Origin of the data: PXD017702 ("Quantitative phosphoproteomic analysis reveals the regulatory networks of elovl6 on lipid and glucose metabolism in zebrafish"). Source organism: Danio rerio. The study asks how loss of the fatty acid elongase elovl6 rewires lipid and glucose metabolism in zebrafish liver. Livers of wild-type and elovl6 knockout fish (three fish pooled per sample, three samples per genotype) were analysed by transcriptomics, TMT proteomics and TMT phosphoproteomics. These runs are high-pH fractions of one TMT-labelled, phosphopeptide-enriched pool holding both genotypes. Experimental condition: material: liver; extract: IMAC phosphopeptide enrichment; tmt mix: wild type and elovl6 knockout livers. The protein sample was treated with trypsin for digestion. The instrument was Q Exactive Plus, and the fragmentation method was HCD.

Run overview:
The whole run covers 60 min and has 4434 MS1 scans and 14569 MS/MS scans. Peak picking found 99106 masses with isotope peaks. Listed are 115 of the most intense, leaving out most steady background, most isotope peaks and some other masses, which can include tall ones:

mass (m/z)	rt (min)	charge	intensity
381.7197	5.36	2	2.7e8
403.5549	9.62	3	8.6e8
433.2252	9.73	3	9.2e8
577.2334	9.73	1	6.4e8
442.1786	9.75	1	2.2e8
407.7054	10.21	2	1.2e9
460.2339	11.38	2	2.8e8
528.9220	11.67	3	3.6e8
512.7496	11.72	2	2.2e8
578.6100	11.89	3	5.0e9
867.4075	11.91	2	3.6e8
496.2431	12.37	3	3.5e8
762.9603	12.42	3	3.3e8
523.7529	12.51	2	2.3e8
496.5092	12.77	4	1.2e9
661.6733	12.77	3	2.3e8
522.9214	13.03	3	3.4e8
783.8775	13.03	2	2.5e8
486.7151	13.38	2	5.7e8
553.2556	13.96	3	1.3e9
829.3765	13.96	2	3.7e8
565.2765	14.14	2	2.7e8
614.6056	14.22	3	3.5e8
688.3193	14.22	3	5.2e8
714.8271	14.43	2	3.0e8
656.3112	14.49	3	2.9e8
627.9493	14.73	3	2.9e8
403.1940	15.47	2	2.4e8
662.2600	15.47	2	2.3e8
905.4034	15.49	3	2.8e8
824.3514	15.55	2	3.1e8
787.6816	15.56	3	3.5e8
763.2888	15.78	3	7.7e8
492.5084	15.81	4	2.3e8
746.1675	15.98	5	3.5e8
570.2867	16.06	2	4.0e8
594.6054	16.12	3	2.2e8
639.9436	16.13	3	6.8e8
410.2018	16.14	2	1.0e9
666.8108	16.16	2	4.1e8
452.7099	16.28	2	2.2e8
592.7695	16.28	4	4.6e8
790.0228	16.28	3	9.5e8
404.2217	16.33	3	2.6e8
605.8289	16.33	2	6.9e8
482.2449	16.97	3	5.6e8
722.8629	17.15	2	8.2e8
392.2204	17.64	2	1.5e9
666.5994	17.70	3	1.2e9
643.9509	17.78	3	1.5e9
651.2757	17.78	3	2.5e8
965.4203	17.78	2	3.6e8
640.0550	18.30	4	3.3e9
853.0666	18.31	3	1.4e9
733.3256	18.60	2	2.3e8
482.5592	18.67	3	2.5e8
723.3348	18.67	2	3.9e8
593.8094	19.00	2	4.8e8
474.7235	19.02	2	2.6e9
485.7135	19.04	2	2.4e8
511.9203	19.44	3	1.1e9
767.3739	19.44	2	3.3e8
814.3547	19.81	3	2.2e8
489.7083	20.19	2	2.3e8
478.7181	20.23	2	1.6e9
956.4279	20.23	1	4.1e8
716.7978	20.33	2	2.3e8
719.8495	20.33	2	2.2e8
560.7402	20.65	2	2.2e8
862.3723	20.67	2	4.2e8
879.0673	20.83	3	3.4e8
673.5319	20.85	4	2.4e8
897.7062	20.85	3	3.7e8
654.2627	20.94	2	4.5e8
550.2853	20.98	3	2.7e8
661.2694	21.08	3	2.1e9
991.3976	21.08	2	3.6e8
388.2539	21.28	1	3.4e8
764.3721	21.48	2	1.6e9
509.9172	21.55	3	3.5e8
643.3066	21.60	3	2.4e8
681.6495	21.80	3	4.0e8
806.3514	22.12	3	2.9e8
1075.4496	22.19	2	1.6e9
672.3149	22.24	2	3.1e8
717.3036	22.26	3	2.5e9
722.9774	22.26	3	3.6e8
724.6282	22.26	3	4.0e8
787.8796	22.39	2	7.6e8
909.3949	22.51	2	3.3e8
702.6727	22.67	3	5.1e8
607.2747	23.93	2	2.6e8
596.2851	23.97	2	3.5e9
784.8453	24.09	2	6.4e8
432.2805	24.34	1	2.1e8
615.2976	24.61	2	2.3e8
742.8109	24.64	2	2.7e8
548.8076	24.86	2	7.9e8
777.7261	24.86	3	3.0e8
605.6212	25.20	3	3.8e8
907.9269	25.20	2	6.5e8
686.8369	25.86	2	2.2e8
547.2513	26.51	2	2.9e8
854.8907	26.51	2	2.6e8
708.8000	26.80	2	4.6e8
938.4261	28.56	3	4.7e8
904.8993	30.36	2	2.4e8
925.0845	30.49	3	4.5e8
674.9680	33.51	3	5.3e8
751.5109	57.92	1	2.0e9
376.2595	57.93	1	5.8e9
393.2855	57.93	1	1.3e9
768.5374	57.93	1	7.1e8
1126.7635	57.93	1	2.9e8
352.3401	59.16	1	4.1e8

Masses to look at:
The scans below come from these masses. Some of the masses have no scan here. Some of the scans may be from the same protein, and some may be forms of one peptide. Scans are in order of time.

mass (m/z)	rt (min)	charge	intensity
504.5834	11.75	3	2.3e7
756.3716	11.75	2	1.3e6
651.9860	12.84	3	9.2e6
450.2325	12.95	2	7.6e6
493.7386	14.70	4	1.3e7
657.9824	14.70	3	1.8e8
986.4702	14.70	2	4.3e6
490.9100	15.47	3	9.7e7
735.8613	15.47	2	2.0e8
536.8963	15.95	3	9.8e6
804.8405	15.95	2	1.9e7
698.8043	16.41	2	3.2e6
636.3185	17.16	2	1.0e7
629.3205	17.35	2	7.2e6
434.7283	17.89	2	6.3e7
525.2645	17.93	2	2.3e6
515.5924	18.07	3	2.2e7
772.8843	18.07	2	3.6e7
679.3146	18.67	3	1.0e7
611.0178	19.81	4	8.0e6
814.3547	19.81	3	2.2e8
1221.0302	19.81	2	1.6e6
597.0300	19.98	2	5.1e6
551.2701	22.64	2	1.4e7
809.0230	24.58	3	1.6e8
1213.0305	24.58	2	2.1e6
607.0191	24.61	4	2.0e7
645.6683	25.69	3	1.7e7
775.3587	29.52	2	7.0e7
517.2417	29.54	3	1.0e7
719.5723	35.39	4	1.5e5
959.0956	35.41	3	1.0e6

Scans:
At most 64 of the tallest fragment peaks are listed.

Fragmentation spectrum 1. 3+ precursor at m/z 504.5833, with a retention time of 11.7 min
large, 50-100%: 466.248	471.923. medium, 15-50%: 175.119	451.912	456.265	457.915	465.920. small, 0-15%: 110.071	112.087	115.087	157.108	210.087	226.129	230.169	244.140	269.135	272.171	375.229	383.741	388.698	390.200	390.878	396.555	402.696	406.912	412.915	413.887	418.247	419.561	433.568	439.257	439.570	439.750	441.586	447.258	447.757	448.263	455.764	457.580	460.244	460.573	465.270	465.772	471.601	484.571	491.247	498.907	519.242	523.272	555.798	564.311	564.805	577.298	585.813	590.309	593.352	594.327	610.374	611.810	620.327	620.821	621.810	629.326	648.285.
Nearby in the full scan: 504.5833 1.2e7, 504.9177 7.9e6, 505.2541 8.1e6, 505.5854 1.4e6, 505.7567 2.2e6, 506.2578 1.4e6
Candidate: [+229.1629]-C[+57.0215]EERPIRS[+79.9663]R - 0.85
Assigned peaks: 112.087 is imm R-NH3; 157.108 is y(1)-H2O; 175.119 is y(1); 230.169 is intact tag; 244.140 is y(2)-H3PO4; 383.741 is y(6)-H3PO4++; 390.200 is b(1); 402.696 is b(4)++; 448.263 is y(7)-H3PO4++; 471.923 is precursor-H3PO4+++; 491.247 is a(2); 498.907 is precursor-NH3+++; 519.242 is b(2); 577.298 is b(7)-NH3++; 585.813 is b(7)++; 610.374 is y(5)-H3PO4; 620.327 is b(8)-H3PO4++; 648.285 is b(3)

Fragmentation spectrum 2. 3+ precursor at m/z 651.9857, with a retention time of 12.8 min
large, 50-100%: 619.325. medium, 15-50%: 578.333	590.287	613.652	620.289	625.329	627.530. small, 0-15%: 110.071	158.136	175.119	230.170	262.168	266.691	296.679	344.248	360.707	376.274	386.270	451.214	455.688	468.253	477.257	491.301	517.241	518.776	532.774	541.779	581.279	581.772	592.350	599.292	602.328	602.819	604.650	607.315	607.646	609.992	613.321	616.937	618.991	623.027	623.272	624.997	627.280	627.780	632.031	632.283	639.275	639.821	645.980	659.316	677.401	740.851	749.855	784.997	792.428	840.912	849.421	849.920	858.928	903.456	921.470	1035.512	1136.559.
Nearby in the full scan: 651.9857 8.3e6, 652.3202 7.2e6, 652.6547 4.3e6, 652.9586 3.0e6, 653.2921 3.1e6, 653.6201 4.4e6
Candidate: [+229.1629]-RHS[+79.9663]QTNEDVSDK[+229.1629] - 0.99
Assigned peaks: 110.071 is imm H; 230.170 is intact tag; 262.168 is b(2)++; 296.679 is b(3)-H3PO4++; 360.707 is b(4)-H3PO4++; 376.274 is y(1); 386.270 is b(1); 451.214 is b(5)-H2O++; 468.253 is b(6)-H3PO4++; 491.301 is y(2); 517.241 is b(6)++; 532.774 is b(7)-H3PO4++; 578.333 is y(3); 590.287 is b(8)-H3PO4++; 592.350 is b(3)-H3PO4; 619.325 is precursor-H3PO4+++; 639.275 is b(8)++; 639.821 is b(9)-H3PO4++; 645.980 is precursor-H2O+++; 677.401 is y(4); 740.851 is b(11)-H3PO4++; 792.428 is y(5); 903.456 is y(6)-H2O; 921.470 is y(6); 1035.512 is y(7); 1136.559 is y(8)

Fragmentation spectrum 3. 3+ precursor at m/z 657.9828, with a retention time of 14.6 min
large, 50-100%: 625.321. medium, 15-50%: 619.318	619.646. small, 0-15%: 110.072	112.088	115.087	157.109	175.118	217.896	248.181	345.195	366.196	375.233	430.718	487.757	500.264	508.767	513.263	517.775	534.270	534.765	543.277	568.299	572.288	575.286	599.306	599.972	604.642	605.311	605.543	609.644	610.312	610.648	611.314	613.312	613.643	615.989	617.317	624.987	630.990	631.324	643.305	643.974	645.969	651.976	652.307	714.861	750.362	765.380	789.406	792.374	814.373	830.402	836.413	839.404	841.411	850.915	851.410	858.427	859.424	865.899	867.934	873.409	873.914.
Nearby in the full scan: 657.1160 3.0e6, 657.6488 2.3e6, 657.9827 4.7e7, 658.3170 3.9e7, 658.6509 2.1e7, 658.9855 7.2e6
Candidate: [+229.1629]-DTERERS[+79.9663]PSTELSR - 0.99
Assigned peaks: 112.088 is imm R-NH3; 157.109 is y(1)-H2O; 175.118 is y(1); 345.195 is b(1); 366.196 is b(4)++; 375.233 is y(3); 430.718 is b(5)++; 508.767 is b(6)++; 543.277 is b(7)-H3PO4++; 572.288 is y(10)-H3PO4++; 575.286 is b(3); 625.321 is precursor-H3PO4+++; 651.976 is precursor-H2O+++; 652.307 is precursor-NH3+++; 714.861 is y(12)-H3PO4++; 750.362 is b(11)-H3PO4++; 765.380 is y(13)-H3PO4++; 789.406 is y(7); 814.373 is y(13)++; 858.427 is y(8)-H3PO4

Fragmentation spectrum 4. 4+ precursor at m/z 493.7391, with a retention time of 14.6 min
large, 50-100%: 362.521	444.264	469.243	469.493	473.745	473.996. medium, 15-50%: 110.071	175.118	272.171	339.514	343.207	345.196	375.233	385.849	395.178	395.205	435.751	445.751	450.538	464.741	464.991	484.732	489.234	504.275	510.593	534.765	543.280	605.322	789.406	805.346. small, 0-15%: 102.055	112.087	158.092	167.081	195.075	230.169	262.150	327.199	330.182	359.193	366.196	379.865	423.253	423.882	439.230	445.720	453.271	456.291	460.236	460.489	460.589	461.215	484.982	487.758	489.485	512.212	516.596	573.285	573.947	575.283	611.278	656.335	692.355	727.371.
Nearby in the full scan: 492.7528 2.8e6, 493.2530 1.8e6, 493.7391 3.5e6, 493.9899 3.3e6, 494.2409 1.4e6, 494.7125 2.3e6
The same neutral mass as scan 3, at another charge and at about the same time. Shared peaks include scan 3's b(1), b(3), b(4)++, y(1), y(3) and y(7).
Candidate: [+229.1629]-DTERERS[+79.9663]PSTELSR - 0.99
Assigned peaks: 102.055 is imm E; 112.087 is imm R-NH3; 158.092 is y(1)-NH3; 175.118 is y(1); 230.169 is intact tag; 262.150 is y(2); 339.514 is b(6)+++; 345.196 is b(1); 366.196 is b(4)++; 375.233 is y(3); 395.178 is b(7)+++; 395.205 is y(7)++; 469.243 is precursor-H3PO4++++; 469.493 is precursor-H3PO4++++ 13C; 489.234 is precursor-H2O++++; 489.485 is precursor-NH3++++; 504.275 is y(4); 543.280 is b(7)-H3PO4++; 575.283 is b(3); 605.322 is y(5); 692.355 is y(6); 789.406 is y(7)

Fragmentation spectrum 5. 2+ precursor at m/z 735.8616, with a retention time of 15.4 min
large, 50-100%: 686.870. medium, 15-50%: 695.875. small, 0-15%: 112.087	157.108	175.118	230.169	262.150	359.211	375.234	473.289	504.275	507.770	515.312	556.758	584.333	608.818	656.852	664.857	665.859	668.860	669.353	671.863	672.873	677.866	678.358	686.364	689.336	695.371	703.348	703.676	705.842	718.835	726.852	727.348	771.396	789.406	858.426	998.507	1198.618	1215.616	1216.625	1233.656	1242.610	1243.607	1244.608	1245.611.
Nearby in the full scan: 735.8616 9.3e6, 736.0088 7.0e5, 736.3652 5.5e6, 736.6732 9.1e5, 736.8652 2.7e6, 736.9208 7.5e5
Against scan 3, the neutral mass is about 501.22 Da lighter. Shared peaks include that scan's y(1), y(3) and y(7).
Candidate: [+229.1629]-ERS[+79.9663]PSTELSR - 0.98
Assigned peaks: 112.087 is imm R-NH3; 157.108 is y(1)-H2O; 175.118 is y(1); 230.169 is intact tag; 262.150 is y(2); 359.211 is b(1); 375.234 is y(3); 504.275 is y(4); 507.770 is y(9)-H3PO4++; 515.312 is b(2); 556.758 is y(9)++; 584.333 is b(3)-H3PO4; 686.870 is precursor-H3PO4++; 726.852 is precursor-H2O++; 727.348 is precursor-NH3++; 771.396 is y(7)-H2O; 789.406 is y(7); 858.426 is y(8)-H3PO4; 998.507 is b(7)-H3PO4; 1198.618 is b(9)-H3PO4

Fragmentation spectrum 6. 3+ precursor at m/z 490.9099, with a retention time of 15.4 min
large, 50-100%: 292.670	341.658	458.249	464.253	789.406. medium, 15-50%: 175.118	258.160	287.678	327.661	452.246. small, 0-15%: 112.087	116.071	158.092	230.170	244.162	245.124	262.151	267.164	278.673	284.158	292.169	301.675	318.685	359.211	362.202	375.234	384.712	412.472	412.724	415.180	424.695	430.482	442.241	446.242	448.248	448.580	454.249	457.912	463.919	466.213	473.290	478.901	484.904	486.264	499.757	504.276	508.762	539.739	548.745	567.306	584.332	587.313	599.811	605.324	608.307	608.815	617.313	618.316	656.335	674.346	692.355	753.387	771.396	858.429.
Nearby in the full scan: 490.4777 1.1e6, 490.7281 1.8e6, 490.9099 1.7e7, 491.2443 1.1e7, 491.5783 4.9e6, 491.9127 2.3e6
Same neutral mass as scan 5, in a different charge state and at about the same time. Shared peaks include scan 5's b(1), y(1), y(2), y(3), y(4) and y(7).
Candidate: [+229.1629]-ERS[+79.9663]PSTELSR - 0.99
Assigned peaks: 112.087 is imm R-NH3; 158.092 is y(1)-NH3; 175.118 is y(1); 230.170 is intact tag; 245.124 is y(2)-NH3; 258.160 is b(2)++; 262.151 is y(2); 292.670 is b(3)-H3PO4++; 341.658 is b(3)++; 359.211 is b(1); 375.234 is y(3); 384.712 is b(5)-H3PO4++; 415.180 is internal-PSTE; 424.695 is b(5)-H2O++; 458.249 is precursor-H3PO4+++; 484.904 is precursor-H2O+++; 486.264 is y(4)-H2O; 499.757 is b(7)-H3PO4++; 504.276 is y(4); 539.739 is b(7)-H2O++; 548.745 is b(7)++; 584.332 is b(3)-H3PO4; 587.313 is y(5)-H2O; 599.811 is b(9)-H3PO4++; 605.324 is y(5); 674.346 is y(6)-H2O; 692.355 is y(6); 771.396 is y(7)-H2O; 789.406 is y(7); 858.429 is y(8)-H3PO4

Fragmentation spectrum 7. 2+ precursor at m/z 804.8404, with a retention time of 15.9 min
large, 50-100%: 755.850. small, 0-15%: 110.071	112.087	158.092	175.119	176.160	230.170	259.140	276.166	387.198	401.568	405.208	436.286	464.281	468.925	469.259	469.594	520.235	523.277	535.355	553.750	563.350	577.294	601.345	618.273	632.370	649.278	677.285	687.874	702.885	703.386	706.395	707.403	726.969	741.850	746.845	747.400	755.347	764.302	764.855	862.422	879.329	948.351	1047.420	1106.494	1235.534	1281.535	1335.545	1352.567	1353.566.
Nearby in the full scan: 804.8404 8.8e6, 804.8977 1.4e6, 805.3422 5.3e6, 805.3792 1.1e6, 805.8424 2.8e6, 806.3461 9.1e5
Candidate: [+229.1629]-PHVS[+79.9663]DDEDETR - 0.99
Assigned peaks: 110.071 is imm H; 112.087 is imm R-NH3; 158.092 is y(1)-NH3; 175.119 is y(1); 230.170 is intact tag; 259.140 is y(2)-NH3; 276.166 is y(2); 387.198 is y(3)-H2O; 405.208 is y(3); 436.286 is a(2); 464.281 is b(2); 520.235 is y(4); 535.355 is a(3); 553.750 is b(8)-H3PO4++; 563.350 is b(3); 618.273 is b(9)-H3PO4++; 632.370 is b(4)-H3PO4; 649.278 is y(5); 747.400 is b(5)-H3PO4; 755.850 is precursor-H3PO4++; 764.302 is y(6); 862.422 is b(6)-H3PO4; 879.329 is y(7); 948.351 is y(8)-H3PO4; 1047.420 is y(9)-H3PO4; 1106.494 is b(8)-H3PO4; 1235.534 is b(9)-H3PO4

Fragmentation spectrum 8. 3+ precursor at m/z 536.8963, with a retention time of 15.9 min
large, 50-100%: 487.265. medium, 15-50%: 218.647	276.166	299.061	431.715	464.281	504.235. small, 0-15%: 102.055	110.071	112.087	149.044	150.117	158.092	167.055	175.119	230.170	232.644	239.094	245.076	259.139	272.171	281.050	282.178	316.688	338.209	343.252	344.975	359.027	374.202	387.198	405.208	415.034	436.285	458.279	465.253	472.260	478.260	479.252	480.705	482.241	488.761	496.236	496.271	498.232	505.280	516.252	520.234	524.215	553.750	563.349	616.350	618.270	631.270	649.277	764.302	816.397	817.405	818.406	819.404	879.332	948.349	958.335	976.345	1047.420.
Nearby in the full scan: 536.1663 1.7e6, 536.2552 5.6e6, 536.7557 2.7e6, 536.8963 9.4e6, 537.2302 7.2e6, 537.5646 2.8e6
Same neutral mass as scan 7, in a different charge state and at about the same time. Shared peaks include that scan's b(3), y(1), y(2), y(3), y(4), y(5), y(6) and y(7).
Candidate: [+229.1629]-PHVS[+79.9663]DDEDETR - 0.99
Assigned peaks: 102.055 is imm E; 110.071 is imm H; 112.087 is imm R-NH3; 158.092 is y(1)-NH3; 175.119 is y(1); 230.170 is intact tag; 232.644 is b(2)++; 245.076 is internal-DE; 259.139 is y(2)-NH3; 276.166 is y(2); 282.178 is b(3)++; 316.688 is b(4)-H3PO4++; 374.202 is b(5)-H3PO4++; 387.198 is y(3)-H2O; 405.208 is y(3); 431.715 is b(6)-H3PO4++; 436.285 is a(2); 464.281 is b(2); 480.705 is b(6)++; 496.236 is b(7)-H3PO4++; 504.235 is precursor-H3PO4+++; 520.234 is y(4); 524.215 is y(9)-H3PO4++; 553.750 is b(8)-H3PO4++; 563.349 is b(3); 618.270 is b(9)-H3PO4++; 631.270 is y(5)-H2O; 649.277 is y(5); 764.302 is y(6); 879.332 is y(7); 948.349 is y(8)-H3PO4; 1047.420 is y(9)-H3PO4

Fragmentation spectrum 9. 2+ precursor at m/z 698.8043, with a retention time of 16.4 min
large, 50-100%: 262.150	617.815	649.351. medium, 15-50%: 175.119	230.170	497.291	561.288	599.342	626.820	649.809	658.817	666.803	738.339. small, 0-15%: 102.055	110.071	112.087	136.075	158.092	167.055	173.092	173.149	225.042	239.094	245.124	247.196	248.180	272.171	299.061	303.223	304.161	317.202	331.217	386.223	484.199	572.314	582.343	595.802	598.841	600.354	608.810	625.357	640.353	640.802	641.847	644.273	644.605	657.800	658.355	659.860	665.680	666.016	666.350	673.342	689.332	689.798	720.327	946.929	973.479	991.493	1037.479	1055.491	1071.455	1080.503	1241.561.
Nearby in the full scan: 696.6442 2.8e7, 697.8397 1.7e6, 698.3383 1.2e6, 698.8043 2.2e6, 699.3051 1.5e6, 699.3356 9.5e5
Candidate: [+229.1629]-TM[+15.9949]T[+79.9663]PTYDSR - 0.98
Assigned peaks: 112.087 is imm R-NH3; 136.075 is imm Y; 158.092 is y(1)-NH3; 175.119 is y(1); 230.170 is intact tag; 245.124 is y(2)-NH3; 262.150 is y(2); 303.223 is a(1); 331.217 is b(1); 561.288 is b(3)-H3PO4; 649.809 is precursor-H3PO4++; 658.355 is b(4)-H3PO4; 666.803 is precursor-CH4SO++; 689.798 is precursor-H2O++; 720.327 is y(6)-H2O; 738.339 is y(6); 1037.479 is b(7)-H3PO4; 1071.455 is b(7)-CH4SO

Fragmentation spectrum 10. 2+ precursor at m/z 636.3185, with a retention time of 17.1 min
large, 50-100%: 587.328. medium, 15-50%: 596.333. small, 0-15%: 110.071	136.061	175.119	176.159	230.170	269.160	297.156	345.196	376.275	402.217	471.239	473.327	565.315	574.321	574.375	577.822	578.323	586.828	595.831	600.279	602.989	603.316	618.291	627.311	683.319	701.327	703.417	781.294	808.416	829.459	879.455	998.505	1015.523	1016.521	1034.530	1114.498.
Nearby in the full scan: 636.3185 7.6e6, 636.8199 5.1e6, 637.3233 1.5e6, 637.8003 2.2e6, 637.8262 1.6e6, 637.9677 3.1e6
Candidate: [+229.1629]-DGS[+79.9663]ETPK[+229.1629] - 0.98
Assigned peaks: 230.170 is intact tag; 345.196 is b(1); 376.275 is y(1); 402.217 is b(2); 471.239 is b(3)-H3PO4; 473.327 is y(2); 574.375 is y(3); 587.328 is precursor-H3PO4++; 600.279 is b(4)-H3PO4; 627.311 is precursor-H2O++; 701.327 is b(5)-H3PO4; 703.417 is y(4); 781.294 is b(5)-H2O; 829.459 is y(6)-H3PO4

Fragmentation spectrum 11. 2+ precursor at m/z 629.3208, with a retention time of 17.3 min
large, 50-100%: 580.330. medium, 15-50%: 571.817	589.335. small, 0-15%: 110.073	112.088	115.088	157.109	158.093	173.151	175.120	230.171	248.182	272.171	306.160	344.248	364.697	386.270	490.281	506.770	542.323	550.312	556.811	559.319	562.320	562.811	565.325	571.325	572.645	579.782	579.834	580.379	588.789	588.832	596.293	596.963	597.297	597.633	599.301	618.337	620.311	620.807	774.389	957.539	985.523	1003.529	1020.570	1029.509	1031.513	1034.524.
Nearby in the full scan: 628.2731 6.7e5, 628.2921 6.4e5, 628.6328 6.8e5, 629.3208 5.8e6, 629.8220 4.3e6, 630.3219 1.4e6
Candidate: [+229.1629]-RSS[+79.9663]GALAMR - 0.50 / [+229.1629]-RS[+79.9663]SGALAMR - 0.45
Same sequence; the site is what is uncertain.
Assigned peaks (first sequence): 112.088 is imm R-NH3; 157.109 is y(1)-H2O; 158.093 is y(1)-NH3; 175.120 is y(1); 230.171 is intact tag; 306.160 is y(2); 386.270 is b(1); 490.281 is y(4); 542.323 is b(3)-H3PO4; 580.330 is precursor-H3PO4++; 618.337 is y(6); 620.311 is precursor-H2O++; 620.807 is precursor-NH3++; 774.389 is y(8)-H3PO4

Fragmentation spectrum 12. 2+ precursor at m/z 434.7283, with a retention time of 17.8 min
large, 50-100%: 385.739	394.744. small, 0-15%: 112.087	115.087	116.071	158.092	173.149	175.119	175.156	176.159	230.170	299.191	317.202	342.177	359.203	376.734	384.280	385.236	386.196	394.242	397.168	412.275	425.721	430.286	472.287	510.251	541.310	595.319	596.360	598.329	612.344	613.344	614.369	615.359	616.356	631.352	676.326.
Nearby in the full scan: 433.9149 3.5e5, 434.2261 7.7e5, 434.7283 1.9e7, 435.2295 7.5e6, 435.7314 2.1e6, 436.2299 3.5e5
Candidate: unassigned

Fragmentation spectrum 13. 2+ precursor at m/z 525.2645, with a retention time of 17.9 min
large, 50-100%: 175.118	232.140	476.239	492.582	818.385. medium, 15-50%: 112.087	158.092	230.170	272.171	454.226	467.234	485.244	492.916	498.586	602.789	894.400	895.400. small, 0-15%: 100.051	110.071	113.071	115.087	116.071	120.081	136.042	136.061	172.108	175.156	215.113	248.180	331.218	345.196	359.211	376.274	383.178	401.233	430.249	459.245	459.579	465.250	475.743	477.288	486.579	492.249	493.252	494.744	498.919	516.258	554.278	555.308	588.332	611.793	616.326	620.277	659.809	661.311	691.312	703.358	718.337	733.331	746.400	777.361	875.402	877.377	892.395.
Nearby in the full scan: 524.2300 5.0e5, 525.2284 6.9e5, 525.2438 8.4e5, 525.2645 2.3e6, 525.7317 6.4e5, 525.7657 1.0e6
Candidate: [+229.1629]-EAWSDGR - 0.70
Assigned peaks: 112.087 is imm R-NH3; 158.092 is y(1)-NH3; 175.118 is y(1); 215.113 is y(2)-NH3; 230.170 is intact tag; 232.140 is y(2); 331.218 is a(1); 359.211 is b(1); 430.249 is b(2); 516.258 is precursor-H2O++; 588.332 is a(3); 616.326 is b(3); 620.277 is y(5); 691.312 is y(6); 703.358 is b(4); 818.385 is b(5); 875.402 is b(6)

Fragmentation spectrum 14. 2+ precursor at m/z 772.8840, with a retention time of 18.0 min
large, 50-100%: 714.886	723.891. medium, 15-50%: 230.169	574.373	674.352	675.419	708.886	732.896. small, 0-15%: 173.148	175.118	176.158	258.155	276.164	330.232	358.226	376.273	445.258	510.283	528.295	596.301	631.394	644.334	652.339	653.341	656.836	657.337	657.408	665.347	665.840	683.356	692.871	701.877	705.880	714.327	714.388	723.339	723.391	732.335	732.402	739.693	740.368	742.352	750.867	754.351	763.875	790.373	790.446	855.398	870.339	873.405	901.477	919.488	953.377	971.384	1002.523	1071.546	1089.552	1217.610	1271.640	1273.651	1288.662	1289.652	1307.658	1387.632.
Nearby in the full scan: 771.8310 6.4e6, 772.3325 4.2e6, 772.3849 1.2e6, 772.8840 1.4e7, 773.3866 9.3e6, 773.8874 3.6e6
Candidate: [+229.1629]-QST[+79.9663]EDTPTK[+229.1629] - 0.95
Assigned peaks: 230.169 is intact tag; 330.232 is a(1); 358.226 is b(1); 376.273 is y(1); 445.258 is b(2); 528.295 is b(3)-H3PO4; 574.373 is y(3); 657.337 is b(4)-H3PO4; 657.408 is y(4)-H2O; 675.419 is y(4); 723.891 is precursor-H3PO4++; 763.875 is precursor-H2O++; 790.446 is y(5); 870.339 is b(5); 873.405 is b(6)-H3PO4; 901.477 is y(6)-H2O; 919.488 is y(6); 953.377 is b(6)-H2O; 971.384 is b(6); 1002.523 is y(7)-H3PO4; 1089.552 is y(8)-H3PO4

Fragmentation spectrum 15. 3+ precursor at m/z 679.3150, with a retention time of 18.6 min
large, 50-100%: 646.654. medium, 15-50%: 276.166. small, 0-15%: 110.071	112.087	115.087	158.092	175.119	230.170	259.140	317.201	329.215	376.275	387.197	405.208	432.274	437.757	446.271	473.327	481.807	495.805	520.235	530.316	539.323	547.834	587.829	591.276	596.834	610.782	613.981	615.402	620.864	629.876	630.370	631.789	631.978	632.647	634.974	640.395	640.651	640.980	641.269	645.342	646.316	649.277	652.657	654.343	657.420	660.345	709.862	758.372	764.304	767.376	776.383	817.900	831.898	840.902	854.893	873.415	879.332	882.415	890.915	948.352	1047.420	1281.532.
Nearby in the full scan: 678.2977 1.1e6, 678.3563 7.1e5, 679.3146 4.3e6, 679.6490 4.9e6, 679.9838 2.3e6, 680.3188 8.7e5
Compared with scan 8, this peptide measures about 427.26 Da heavier. Recurring here: scan 8's y(1), y(2), y(3), y(4), y(5), y(6) and y(7). Moved by the same mass, divided by the ion's charge: that scan's b(2)++ to 446.271 (b(6)++ here), b(3)++ to 495.805 (b(7)++ here).
Candidate: [+229.1629]-SIARPHVS[+79.9663]DDEDETR - 0.99
Assigned peaks: 110.071 is imm H; 112.087 is imm R-NH3; 158.092 is y(1)-NH3; 175.119 is y(1); 230.170 is intact tag; 259.140 is y(2)-NH3; 276.166 is y(2); 317.201 is b(1); 329.215 is b(4)++; 387.197 is y(3)-H2O; 405.208 is y(3); 437.757 is b(6)-NH3++; 446.271 is b(6)++; 473.327 is a(3); 495.805 is b(7)++; 520.235 is y(4); 530.316 is b(8)-H3PO4++; 587.829 is b(9)-H3PO4++; 640.395 is b(4)-NH3; 641.269 is y(11)-H3PO4++; 645.342 is b(10)-H3PO4++; 646.654 is precursor-H3PO4+++; 649.277 is y(5); 657.420 is b(4); 709.862 is b(11)-H3PO4++; 764.304 is y(6); 767.376 is b(12)-H3PO4++; 831.898 is b(13)-H3PO4++; 879.332 is y(7); 882.415 is b(14)-H3PO4++; 948.352 is y(8)-H3PO4; 1047.420 is y(9)-H3PO4; 1281.532 is y(11)-H3PO4

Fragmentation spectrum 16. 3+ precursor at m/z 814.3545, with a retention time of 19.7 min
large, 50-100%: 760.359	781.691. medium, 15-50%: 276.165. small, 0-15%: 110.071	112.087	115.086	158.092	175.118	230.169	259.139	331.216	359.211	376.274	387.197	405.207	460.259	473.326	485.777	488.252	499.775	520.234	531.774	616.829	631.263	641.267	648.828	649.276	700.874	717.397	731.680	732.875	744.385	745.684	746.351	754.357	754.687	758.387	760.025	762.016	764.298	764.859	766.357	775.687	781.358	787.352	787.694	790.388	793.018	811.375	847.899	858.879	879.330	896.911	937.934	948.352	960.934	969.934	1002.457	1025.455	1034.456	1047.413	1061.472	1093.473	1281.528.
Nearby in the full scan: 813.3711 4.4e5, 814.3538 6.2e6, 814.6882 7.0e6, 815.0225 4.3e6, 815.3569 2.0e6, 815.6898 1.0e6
Relative to scan 15, this peptide measures about 405.12 Da heavier. Shared peaks include that scan's y(1), y(2), y(3), y(4), y(5), y(6) and y(7). Shifted by that mass, divided by the ion's charge: that scan's b(4)++ to 531.774 (b(7)++ here), b(6)++ to 648.828 (b(9)++ here).
Candidate: [+229.1629]-EEM[+15.9949]SIARPHVS[+79.9663]DDEDETR - 0.99
Assigned peaks: 110.071 is imm H; 112.087 is imm R-NH3; 158.092 is y(1)-NH3; 175.118 is y(1); 230.169 is intact tag; 259.139 is y(2)-NH3; 276.165 is y(2); 331.216 is a(1); 359.211 is b(1); 387.197 is y(3)-H2O; 405.207 is y(3); 460.259 is a(2); 488.252 is b(2); 520.234 is y(4); 531.774 is b(7)++; 631.263 is y(5)-H2O; 641.267 is y(11)-H3PO4++; 648.828 is b(9)++; 649.276 is y(5); 732.875 is b(11)-H3PO4++; 764.298 is y(6); 781.691 is precursor-H3PO4+++; 790.388 is b(12)-H3PO4++; 793.018 is precursor-CH4SO+++; 811.375 is y(14)-H3PO4++; 847.899 is b(13)-H3PO4++; 879.330 is y(7); 948.352 is y(8)-H3PO4; 969.934 is b(15)-H3PO4++; 1034.456 is b(16)-H3PO4++; 1047.413 is y(9)-H3PO4; 1281.528 is y(11)-H3PO4

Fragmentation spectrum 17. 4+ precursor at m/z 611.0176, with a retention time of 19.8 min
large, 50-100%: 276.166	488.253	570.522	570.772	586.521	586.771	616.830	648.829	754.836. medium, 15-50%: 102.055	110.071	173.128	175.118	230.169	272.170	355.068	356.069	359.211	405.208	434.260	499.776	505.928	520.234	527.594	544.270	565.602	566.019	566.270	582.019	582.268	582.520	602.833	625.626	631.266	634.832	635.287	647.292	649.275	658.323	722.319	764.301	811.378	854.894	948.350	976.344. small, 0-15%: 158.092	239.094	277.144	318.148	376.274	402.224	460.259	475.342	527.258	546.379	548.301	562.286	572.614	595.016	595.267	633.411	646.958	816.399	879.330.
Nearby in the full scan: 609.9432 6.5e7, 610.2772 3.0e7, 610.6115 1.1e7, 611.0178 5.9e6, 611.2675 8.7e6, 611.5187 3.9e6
The same neutral mass as scan 16, at another charge and at about the same time. Recurring here: that scan's b(9)++, y(1), y(2), y(3), y(4), y(5), y(6) and y(7).
Candidate: [+229.1629]-EEM[+15.9949]SIARPHVS[+79.9663]DDEDETR - 0.99
Assigned peaks: 102.055 is imm E; 110.071 is imm H; 158.092 is y(1)-NH3; 175.118 is y(1); 230.169 is intact tag; 276.166 is y(2); 359.211 is b(1); 405.208 is y(3); 460.259 is a(2); 488.253 is b(2); 520.234 is y(4); 586.521 is precursor-H3PO4++++; 586.771 is precursor-H3PO4++++ 13C; 595.016 is precursor-CH4SO++++; 595.267 is precursor-CH4SO++++ 13C; 631.266 is y(5)-H2O; 635.287 is b(3); 648.829 is b(9)++; 649.275 is y(5); 658.323 is b(4)-CH4SO; 722.319 is b(4); 754.836 is y(13)-H3PO4++; 764.301 is y(6); 811.378 is y(14)-H3PO4++; 854.894 is y(15)-H3PO4++; 879.330 is y(7); 948.350 is y(8)-H3PO4

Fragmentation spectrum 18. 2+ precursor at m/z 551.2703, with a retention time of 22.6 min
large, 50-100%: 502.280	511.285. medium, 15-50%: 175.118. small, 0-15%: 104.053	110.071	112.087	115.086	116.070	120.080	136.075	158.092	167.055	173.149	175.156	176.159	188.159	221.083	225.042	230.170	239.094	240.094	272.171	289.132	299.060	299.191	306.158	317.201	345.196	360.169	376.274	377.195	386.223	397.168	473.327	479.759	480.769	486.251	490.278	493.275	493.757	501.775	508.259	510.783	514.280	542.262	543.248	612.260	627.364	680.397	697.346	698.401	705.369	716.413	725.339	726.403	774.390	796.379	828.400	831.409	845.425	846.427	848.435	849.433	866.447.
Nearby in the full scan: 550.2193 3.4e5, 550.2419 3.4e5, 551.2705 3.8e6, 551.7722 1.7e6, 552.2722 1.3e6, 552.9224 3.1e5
Candidate: [+229.1629]-S[+79.9663]SGALAMR - 0.95
Assigned peaks: 104.053 is imm M; 112.087 is imm R-NH3; 158.092 is y(1)-NH3; 175.118 is y(1); 230.170 is intact tag; 289.132 is y(2)-NH3; 306.158 is y(2); 360.169 is y(3)-NH3; 377.195 is y(3); 386.223 is b(2)-H3PO4; 397.168 is b(1); 490.278 is y(4); 502.280 is precursor-H3PO4++; 514.280 is b(4)-H3PO4; 542.262 is precursor-H2O++; 612.260 is b(4); 627.364 is b(5)-H3PO4; 697.346 is a(5); 698.401 is b(6)-H3PO4; 705.369 is y(7); 725.339 is b(5); 796.379 is b(6)

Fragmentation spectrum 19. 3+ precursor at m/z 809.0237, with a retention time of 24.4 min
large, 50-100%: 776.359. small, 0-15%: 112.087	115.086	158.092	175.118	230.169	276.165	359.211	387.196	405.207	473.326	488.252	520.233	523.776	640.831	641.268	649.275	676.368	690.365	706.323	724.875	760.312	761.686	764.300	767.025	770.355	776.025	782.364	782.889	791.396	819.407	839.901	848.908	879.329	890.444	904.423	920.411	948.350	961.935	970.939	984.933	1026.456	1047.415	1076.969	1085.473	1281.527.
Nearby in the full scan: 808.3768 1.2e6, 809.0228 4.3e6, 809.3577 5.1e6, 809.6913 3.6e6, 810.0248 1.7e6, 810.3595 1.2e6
Compared with scan 17, the neutral mass is about 15.99 Da lighter. Shared peaks include that scan's b(2), y(1), y(2), y(3), y(4), y(5), y(6) and y(7). Shifted by that mass, divided by the ion's charge: that scan's b(4) to 706.323, b(9)++ to 640.831.
Candidate: [+229.1629]-EEMSIARPHVS[+79.9663]DDEDETR - 0.99
Assigned peaks: 112.087 is imm R-NH3; 158.092 is y(1)-NH3; 175.118 is y(1); 230.169 is intact tag; 276.165 is y(2); 359.211 is b(1); 387.196 is y(3)-H2O; 405.207 is y(3); 488.252 is b(2); 520.233 is y(4); 523.776 is b(7)++; 640.831 is b(9)++; 641.268 is y(11)-H3PO4++; 649.275 is y(5); 690.365 is b(10)++; 706.323 is b(4); 724.875 is b(11)-H3PO4++; 764.300 is y(6); 776.359 is precursor-H3PO4+++; 819.407 is b(5); 839.901 is b(13)-H3PO4++; 879.329 is y(7); 890.444 is b(6); 904.423 is b(14)-H3PO4++; 920.411 is y(16)-H3PO4++; 948.350 is y(8)-H3PO4; 961.935 is b(15)-H3PO4++; 984.933 is y(17)-H3PO4++; 1026.456 is b(16)-H3PO4++; 1047.415 is y(9)-H3PO4; 1281.527 is y(11)-H3PO4

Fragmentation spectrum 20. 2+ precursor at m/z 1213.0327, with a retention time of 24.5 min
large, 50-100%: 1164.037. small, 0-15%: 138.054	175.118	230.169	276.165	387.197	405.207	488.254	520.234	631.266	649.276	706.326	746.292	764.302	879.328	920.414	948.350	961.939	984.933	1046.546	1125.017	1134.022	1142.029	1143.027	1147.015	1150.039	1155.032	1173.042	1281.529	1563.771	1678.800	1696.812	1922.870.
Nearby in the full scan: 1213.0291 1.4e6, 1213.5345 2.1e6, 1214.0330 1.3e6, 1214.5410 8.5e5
The same neutral mass as scan 19, in a different charge state and at about the same time. Recurring here: that scan's b(4), y(1), y(2), y(3), y(4), y(5), y(6) and y(7).
Candidate: [+229.1629]-EEMSIARPHVS[+79.9663]DDEDETR - 0.99
Assigned peaks: 175.118 is y(1); 230.169 is intact tag; 276.165 is y(2); 387.197 is y(3)-H2O; 405.207 is y(3); 488.254 is b(2); 520.234 is y(4); 631.266 is y(5)-H2O; 649.276 is y(5); 706.326 is b(4); 746.292 is y(6)-H2O; 764.302 is y(6); 879.328 is y(7); 920.414 is y(16)-H3PO4++; 948.350 is y(8)-H3PO4; 961.939 is b(15)-H3PO4++; 984.933 is y(17)-H3PO4++; 1046.546 is b(7); 1164.037 is precursor-H3PO4++; 1281.529 is y(11)-H3PO4; 1563.771 is b(12)-H3PO4; 1678.800 is b(13)-H3PO4; 1922.870 is b(15)-H3PO4

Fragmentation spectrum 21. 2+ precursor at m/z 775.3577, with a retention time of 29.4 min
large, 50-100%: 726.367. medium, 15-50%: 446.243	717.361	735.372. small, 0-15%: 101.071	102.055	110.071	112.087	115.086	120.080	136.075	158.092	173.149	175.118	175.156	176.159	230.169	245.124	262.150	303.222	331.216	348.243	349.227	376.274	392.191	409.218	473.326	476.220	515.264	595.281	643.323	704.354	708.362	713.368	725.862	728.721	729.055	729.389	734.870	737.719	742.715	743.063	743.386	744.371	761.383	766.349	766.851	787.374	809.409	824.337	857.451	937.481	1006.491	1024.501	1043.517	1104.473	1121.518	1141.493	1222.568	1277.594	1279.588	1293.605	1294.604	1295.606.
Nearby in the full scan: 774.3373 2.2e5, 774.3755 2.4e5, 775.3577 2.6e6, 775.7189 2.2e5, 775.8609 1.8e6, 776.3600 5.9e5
Candidate: [+229.1629]-TDS[+79.9663]QTIGEFSR - 0.99
Assigned peaks: 101.071 is imm Q; 102.055 is imm E; 112.087 is imm R-NH3; 120.080 is imm F; 158.092 is y(1)-NH3; 175.118 is y(1); 230.169 is intact tag; 245.124 is y(2)-NH3; 262.150 is y(2); 303.222 is a(1); 331.216 is b(1); 392.191 is y(3)-NH3; 409.218 is y(3); 446.243 is b(2); 515.264 is b(3)-H3PO4; 595.281 is y(5); 643.323 is b(4)-H3PO4; 708.362 is y(6); 726.367 is precursor-H3PO4++; 744.371 is b(5)-H3PO4; 766.349 is precursor-H2O++; 766.851 is precursor-H2O++ 13C; 809.409 is y(7); 824.337 is b(5)-H2O; 857.451 is b(6)-H3PO4; 1006.491 is y(9)-H3PO4; 1043.517 is b(8)-H3PO4; 1104.473 is y(9); 1121.518 is y(10)-H3PO4; 1141.493 is b(8)

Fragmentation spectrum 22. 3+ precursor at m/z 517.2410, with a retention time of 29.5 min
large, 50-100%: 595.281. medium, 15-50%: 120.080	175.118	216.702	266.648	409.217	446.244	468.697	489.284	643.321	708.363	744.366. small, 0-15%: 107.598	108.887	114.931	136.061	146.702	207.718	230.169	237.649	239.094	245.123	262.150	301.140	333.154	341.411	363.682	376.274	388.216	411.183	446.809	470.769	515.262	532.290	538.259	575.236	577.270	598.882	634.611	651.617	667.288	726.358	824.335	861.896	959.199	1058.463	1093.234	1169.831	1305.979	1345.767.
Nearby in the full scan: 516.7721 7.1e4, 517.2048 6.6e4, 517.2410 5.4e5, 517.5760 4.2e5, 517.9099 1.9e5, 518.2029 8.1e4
The same neutral mass as scan 21, in a different charge state and at about the same time. Shared peaks include scan 21's b(2), y(1), y(2), y(3), y(5) and y(6).
Candidate: [+229.1629]-TDS[+79.9663]QTIGEFSR - 0.90 / [+229.1629]-T[+79.9663]DSQTIGEFSR - 0.05
Same sequence; the site is what is uncertain.
Assigned peaks (first sequence): 120.080 is imm F; 175.118 is y(1); 230.169 is intact tag; 245.123 is y(2)-NH3; 262.150 is y(2); 409.217 is y(3); 446.244 is b(2); 515.262 is b(3)-H3PO4; 538.259 is y(4); 577.270 is y(5)-H2O; 595.281 is y(5); 643.321 is b(4)-H3PO4; 708.363 is y(6); 744.366 is b(5)-H3PO4; 824.335 is b(5)-H2O

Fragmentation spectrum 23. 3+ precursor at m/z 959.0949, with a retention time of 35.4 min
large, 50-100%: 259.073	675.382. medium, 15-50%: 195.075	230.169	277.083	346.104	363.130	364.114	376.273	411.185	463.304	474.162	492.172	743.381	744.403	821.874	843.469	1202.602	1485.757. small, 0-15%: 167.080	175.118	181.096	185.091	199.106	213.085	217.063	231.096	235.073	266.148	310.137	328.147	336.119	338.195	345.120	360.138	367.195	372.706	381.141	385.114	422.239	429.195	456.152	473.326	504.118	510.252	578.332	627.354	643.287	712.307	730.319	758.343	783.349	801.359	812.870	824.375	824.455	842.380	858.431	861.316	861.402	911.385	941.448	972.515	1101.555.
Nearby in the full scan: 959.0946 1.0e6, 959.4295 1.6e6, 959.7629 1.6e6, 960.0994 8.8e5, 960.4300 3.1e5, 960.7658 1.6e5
Candidate: [+42.0106]-SM[+15.9949]SQPTETVSDAPSVTEEVS[+79.9663]PDSK[+229.1629] - 0.99
Assigned peaks: 167.080 is internal-PS-H2O; 181.096 is internal-PT-H2O; 185.091 is internal-PS; 199.106 is internal-PT; 213.085 is b(2)-CH4SO; 217.063 is internal-M[+15.9949]S-H2O; 230.169 is intact tag; 231.096 is internal-TE; 235.073 is internal-M[+15.9949]S; 259.073 is b(2)-H2O; 277.083 is b(2); 310.137 is internal-PTE-H2O; 328.147 is internal-PTE; 336.119 is a(3); 338.195 is y(4)++; 345.120 is internal-M[+15.9949]SQ-H2O; 346.104 is b(3)-H2O; 360.138 is internal-TEE; 363.130 is internal-M[+15.9949]SQ; 364.114 is b(3); 372.706 is y(5)-H3PO4++; 376.273 is y(1); 422.239 is y(6)-H3PO4++; 429.195 is internal-PTET; 463.304 is y(2); 474.162 is b(4)-H2O; 492.172 is b(4); 578.332 is y(3); 643.287 is internal-PSVTEE; 675.382 is y(4); 743.381 is y(12)-H3PO4++; 744.403 is y(5)-H3PO4; 824.375 is y(5)-H2O; 842.380 is y(5); 843.469 is y(6)-H3PO4; 941.448 is y(6); 972.515 is y(7)-H3PO4; 1101.555 is y(8)-H3PO4; 1202.602 is y(9)-H3PO4; 1485.757 is y(12)-H3PO4

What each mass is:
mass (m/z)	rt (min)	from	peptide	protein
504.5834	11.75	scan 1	[+229.1629]-C[+57.0215]EERPIRS[+79.9663]R	sona
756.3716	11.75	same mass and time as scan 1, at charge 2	[+229.1629]-C[+57.0215]EERPIRS[+79.9663]R	sona
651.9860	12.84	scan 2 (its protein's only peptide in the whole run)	[+229.1629]-RHS[+79.9663]QTNEDVSDK[+229.1629]	pnpla7b (rests on one peptide)
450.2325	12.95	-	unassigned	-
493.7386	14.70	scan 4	[+229.1629]-DTERERS[+79.9663]PSTELSR	CH73-131E21.2
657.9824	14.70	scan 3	[+229.1629]-DTERERS[+79.9663]PSTELSR	CH73-131E21.2
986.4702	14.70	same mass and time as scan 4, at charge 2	[+229.1629]-DTERERS[+79.9663]PSTELSR	CH73-131E21.2
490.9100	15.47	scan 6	[+229.1629]-ERS[+79.9663]PSTELSR	CH73-131E21.2
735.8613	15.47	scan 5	[+229.1629]-ERS[+79.9663]PSTELSR	CH73-131E21.2
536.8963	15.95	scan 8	[+229.1629]-PHVS[+79.9663]DDEDETR	sona
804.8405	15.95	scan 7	[+229.1629]-PHVS[+79.9663]DDEDETR	sona
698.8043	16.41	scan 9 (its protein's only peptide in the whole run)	[+229.1629]-TM[+15.9949]T[+79.9663]PTYDSR	fermt2 (rests on one peptide)
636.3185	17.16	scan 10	[+229.1629]-DGS[+79.9663]ETPK[+229.1629]	sona
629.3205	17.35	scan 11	[+229.1629]-RSS[+79.9663]GALAMR (site uncertain)	ei24
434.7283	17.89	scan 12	unassigned	-
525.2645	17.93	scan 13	[+229.1629]-EAWSDGR (uncertain)	gab1, if the peptide is right
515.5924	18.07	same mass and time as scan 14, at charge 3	[+229.1629]-QST[+79.9663]EDTPTK[+229.1629]	gab1
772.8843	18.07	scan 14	[+229.1629]-QST[+79.9663]EDTPTK[+229.1629]	gab1
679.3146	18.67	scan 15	[+229.1629]-SIARPHVS[+79.9663]DDEDETR	sona
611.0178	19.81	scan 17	[+229.1629]-EEM[+15.9949]SIARPHVS[+79.9663]DDEDETR	sona
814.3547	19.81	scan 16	[+229.1629]-EEM[+15.9949]SIARPHVS[+79.9663]DDEDETR	sona
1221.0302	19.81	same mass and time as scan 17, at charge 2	[+229.1629]-EEM[+15.9949]SIARPHVS[+79.9663]DDEDETR	sona
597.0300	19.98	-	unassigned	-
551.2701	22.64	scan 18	[+229.1629]-S[+79.9663]SGALAMR	ei24
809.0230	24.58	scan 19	[+229.1629]-EEMSIARPHVS[+79.9663]DDEDETR	sona
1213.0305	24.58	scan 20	[+229.1629]-EEMSIARPHVS[+79.9663]DDEDETR	sona
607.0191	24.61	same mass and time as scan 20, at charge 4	[+229.1629]-EEMSIARPHVS[+79.9663]DDEDETR	sona
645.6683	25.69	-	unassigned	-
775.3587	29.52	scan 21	[+229.1629]-TDS[+79.9663]QTIGEFSR	gab1
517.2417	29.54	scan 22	[+229.1629]-TDS[+79.9663]QTIGEFSR (site uncertain)	gab1
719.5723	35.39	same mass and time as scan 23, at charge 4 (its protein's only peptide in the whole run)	[+42.0106]-SM[+15.9949]SQPTETVSDAPSVTEEVS[+79.9663]PDSK[+229.1629]	cbx1a (rests on one peptide)
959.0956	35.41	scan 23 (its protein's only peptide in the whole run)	[+42.0106]-SM[+15.9949]SQPTETVSDAPSVTEEVS[+79.9663]PDSK[+229.1629]	cbx1a (rests on one peptide)

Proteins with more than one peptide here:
- Scans 1, 7, 8, 10, 15, 16, 17, 19 and 20: 5 peptides of Si:dkey-67c22.2 (sona, A0A8N7UZ56). These scans cover residues 27-33, 663-671 and 1052-1069 of its 1069 residues.
- Scans 3, 4, 5 and 6: 2 peptides of LUC7 domain-containing protein (CH73-131E21.2, A3KMT0). These scans cover residues 378-391 of its 417 residues.
- Scans 11 and 18: 2 peptides of Etoposide-induced protein 2.4 homolog (ei24, Q568A1). These scans cover residues 44-52 of its 340 residues.
- Scans 14, 21 and 22: 2 peptides of GRB2-associated-binding protein 1 isoform X1 (gab1, A0A8M6YUV9). These scans cover residues 591-601 and 759-767 of its 770 residues. Scan 13 may belong here too.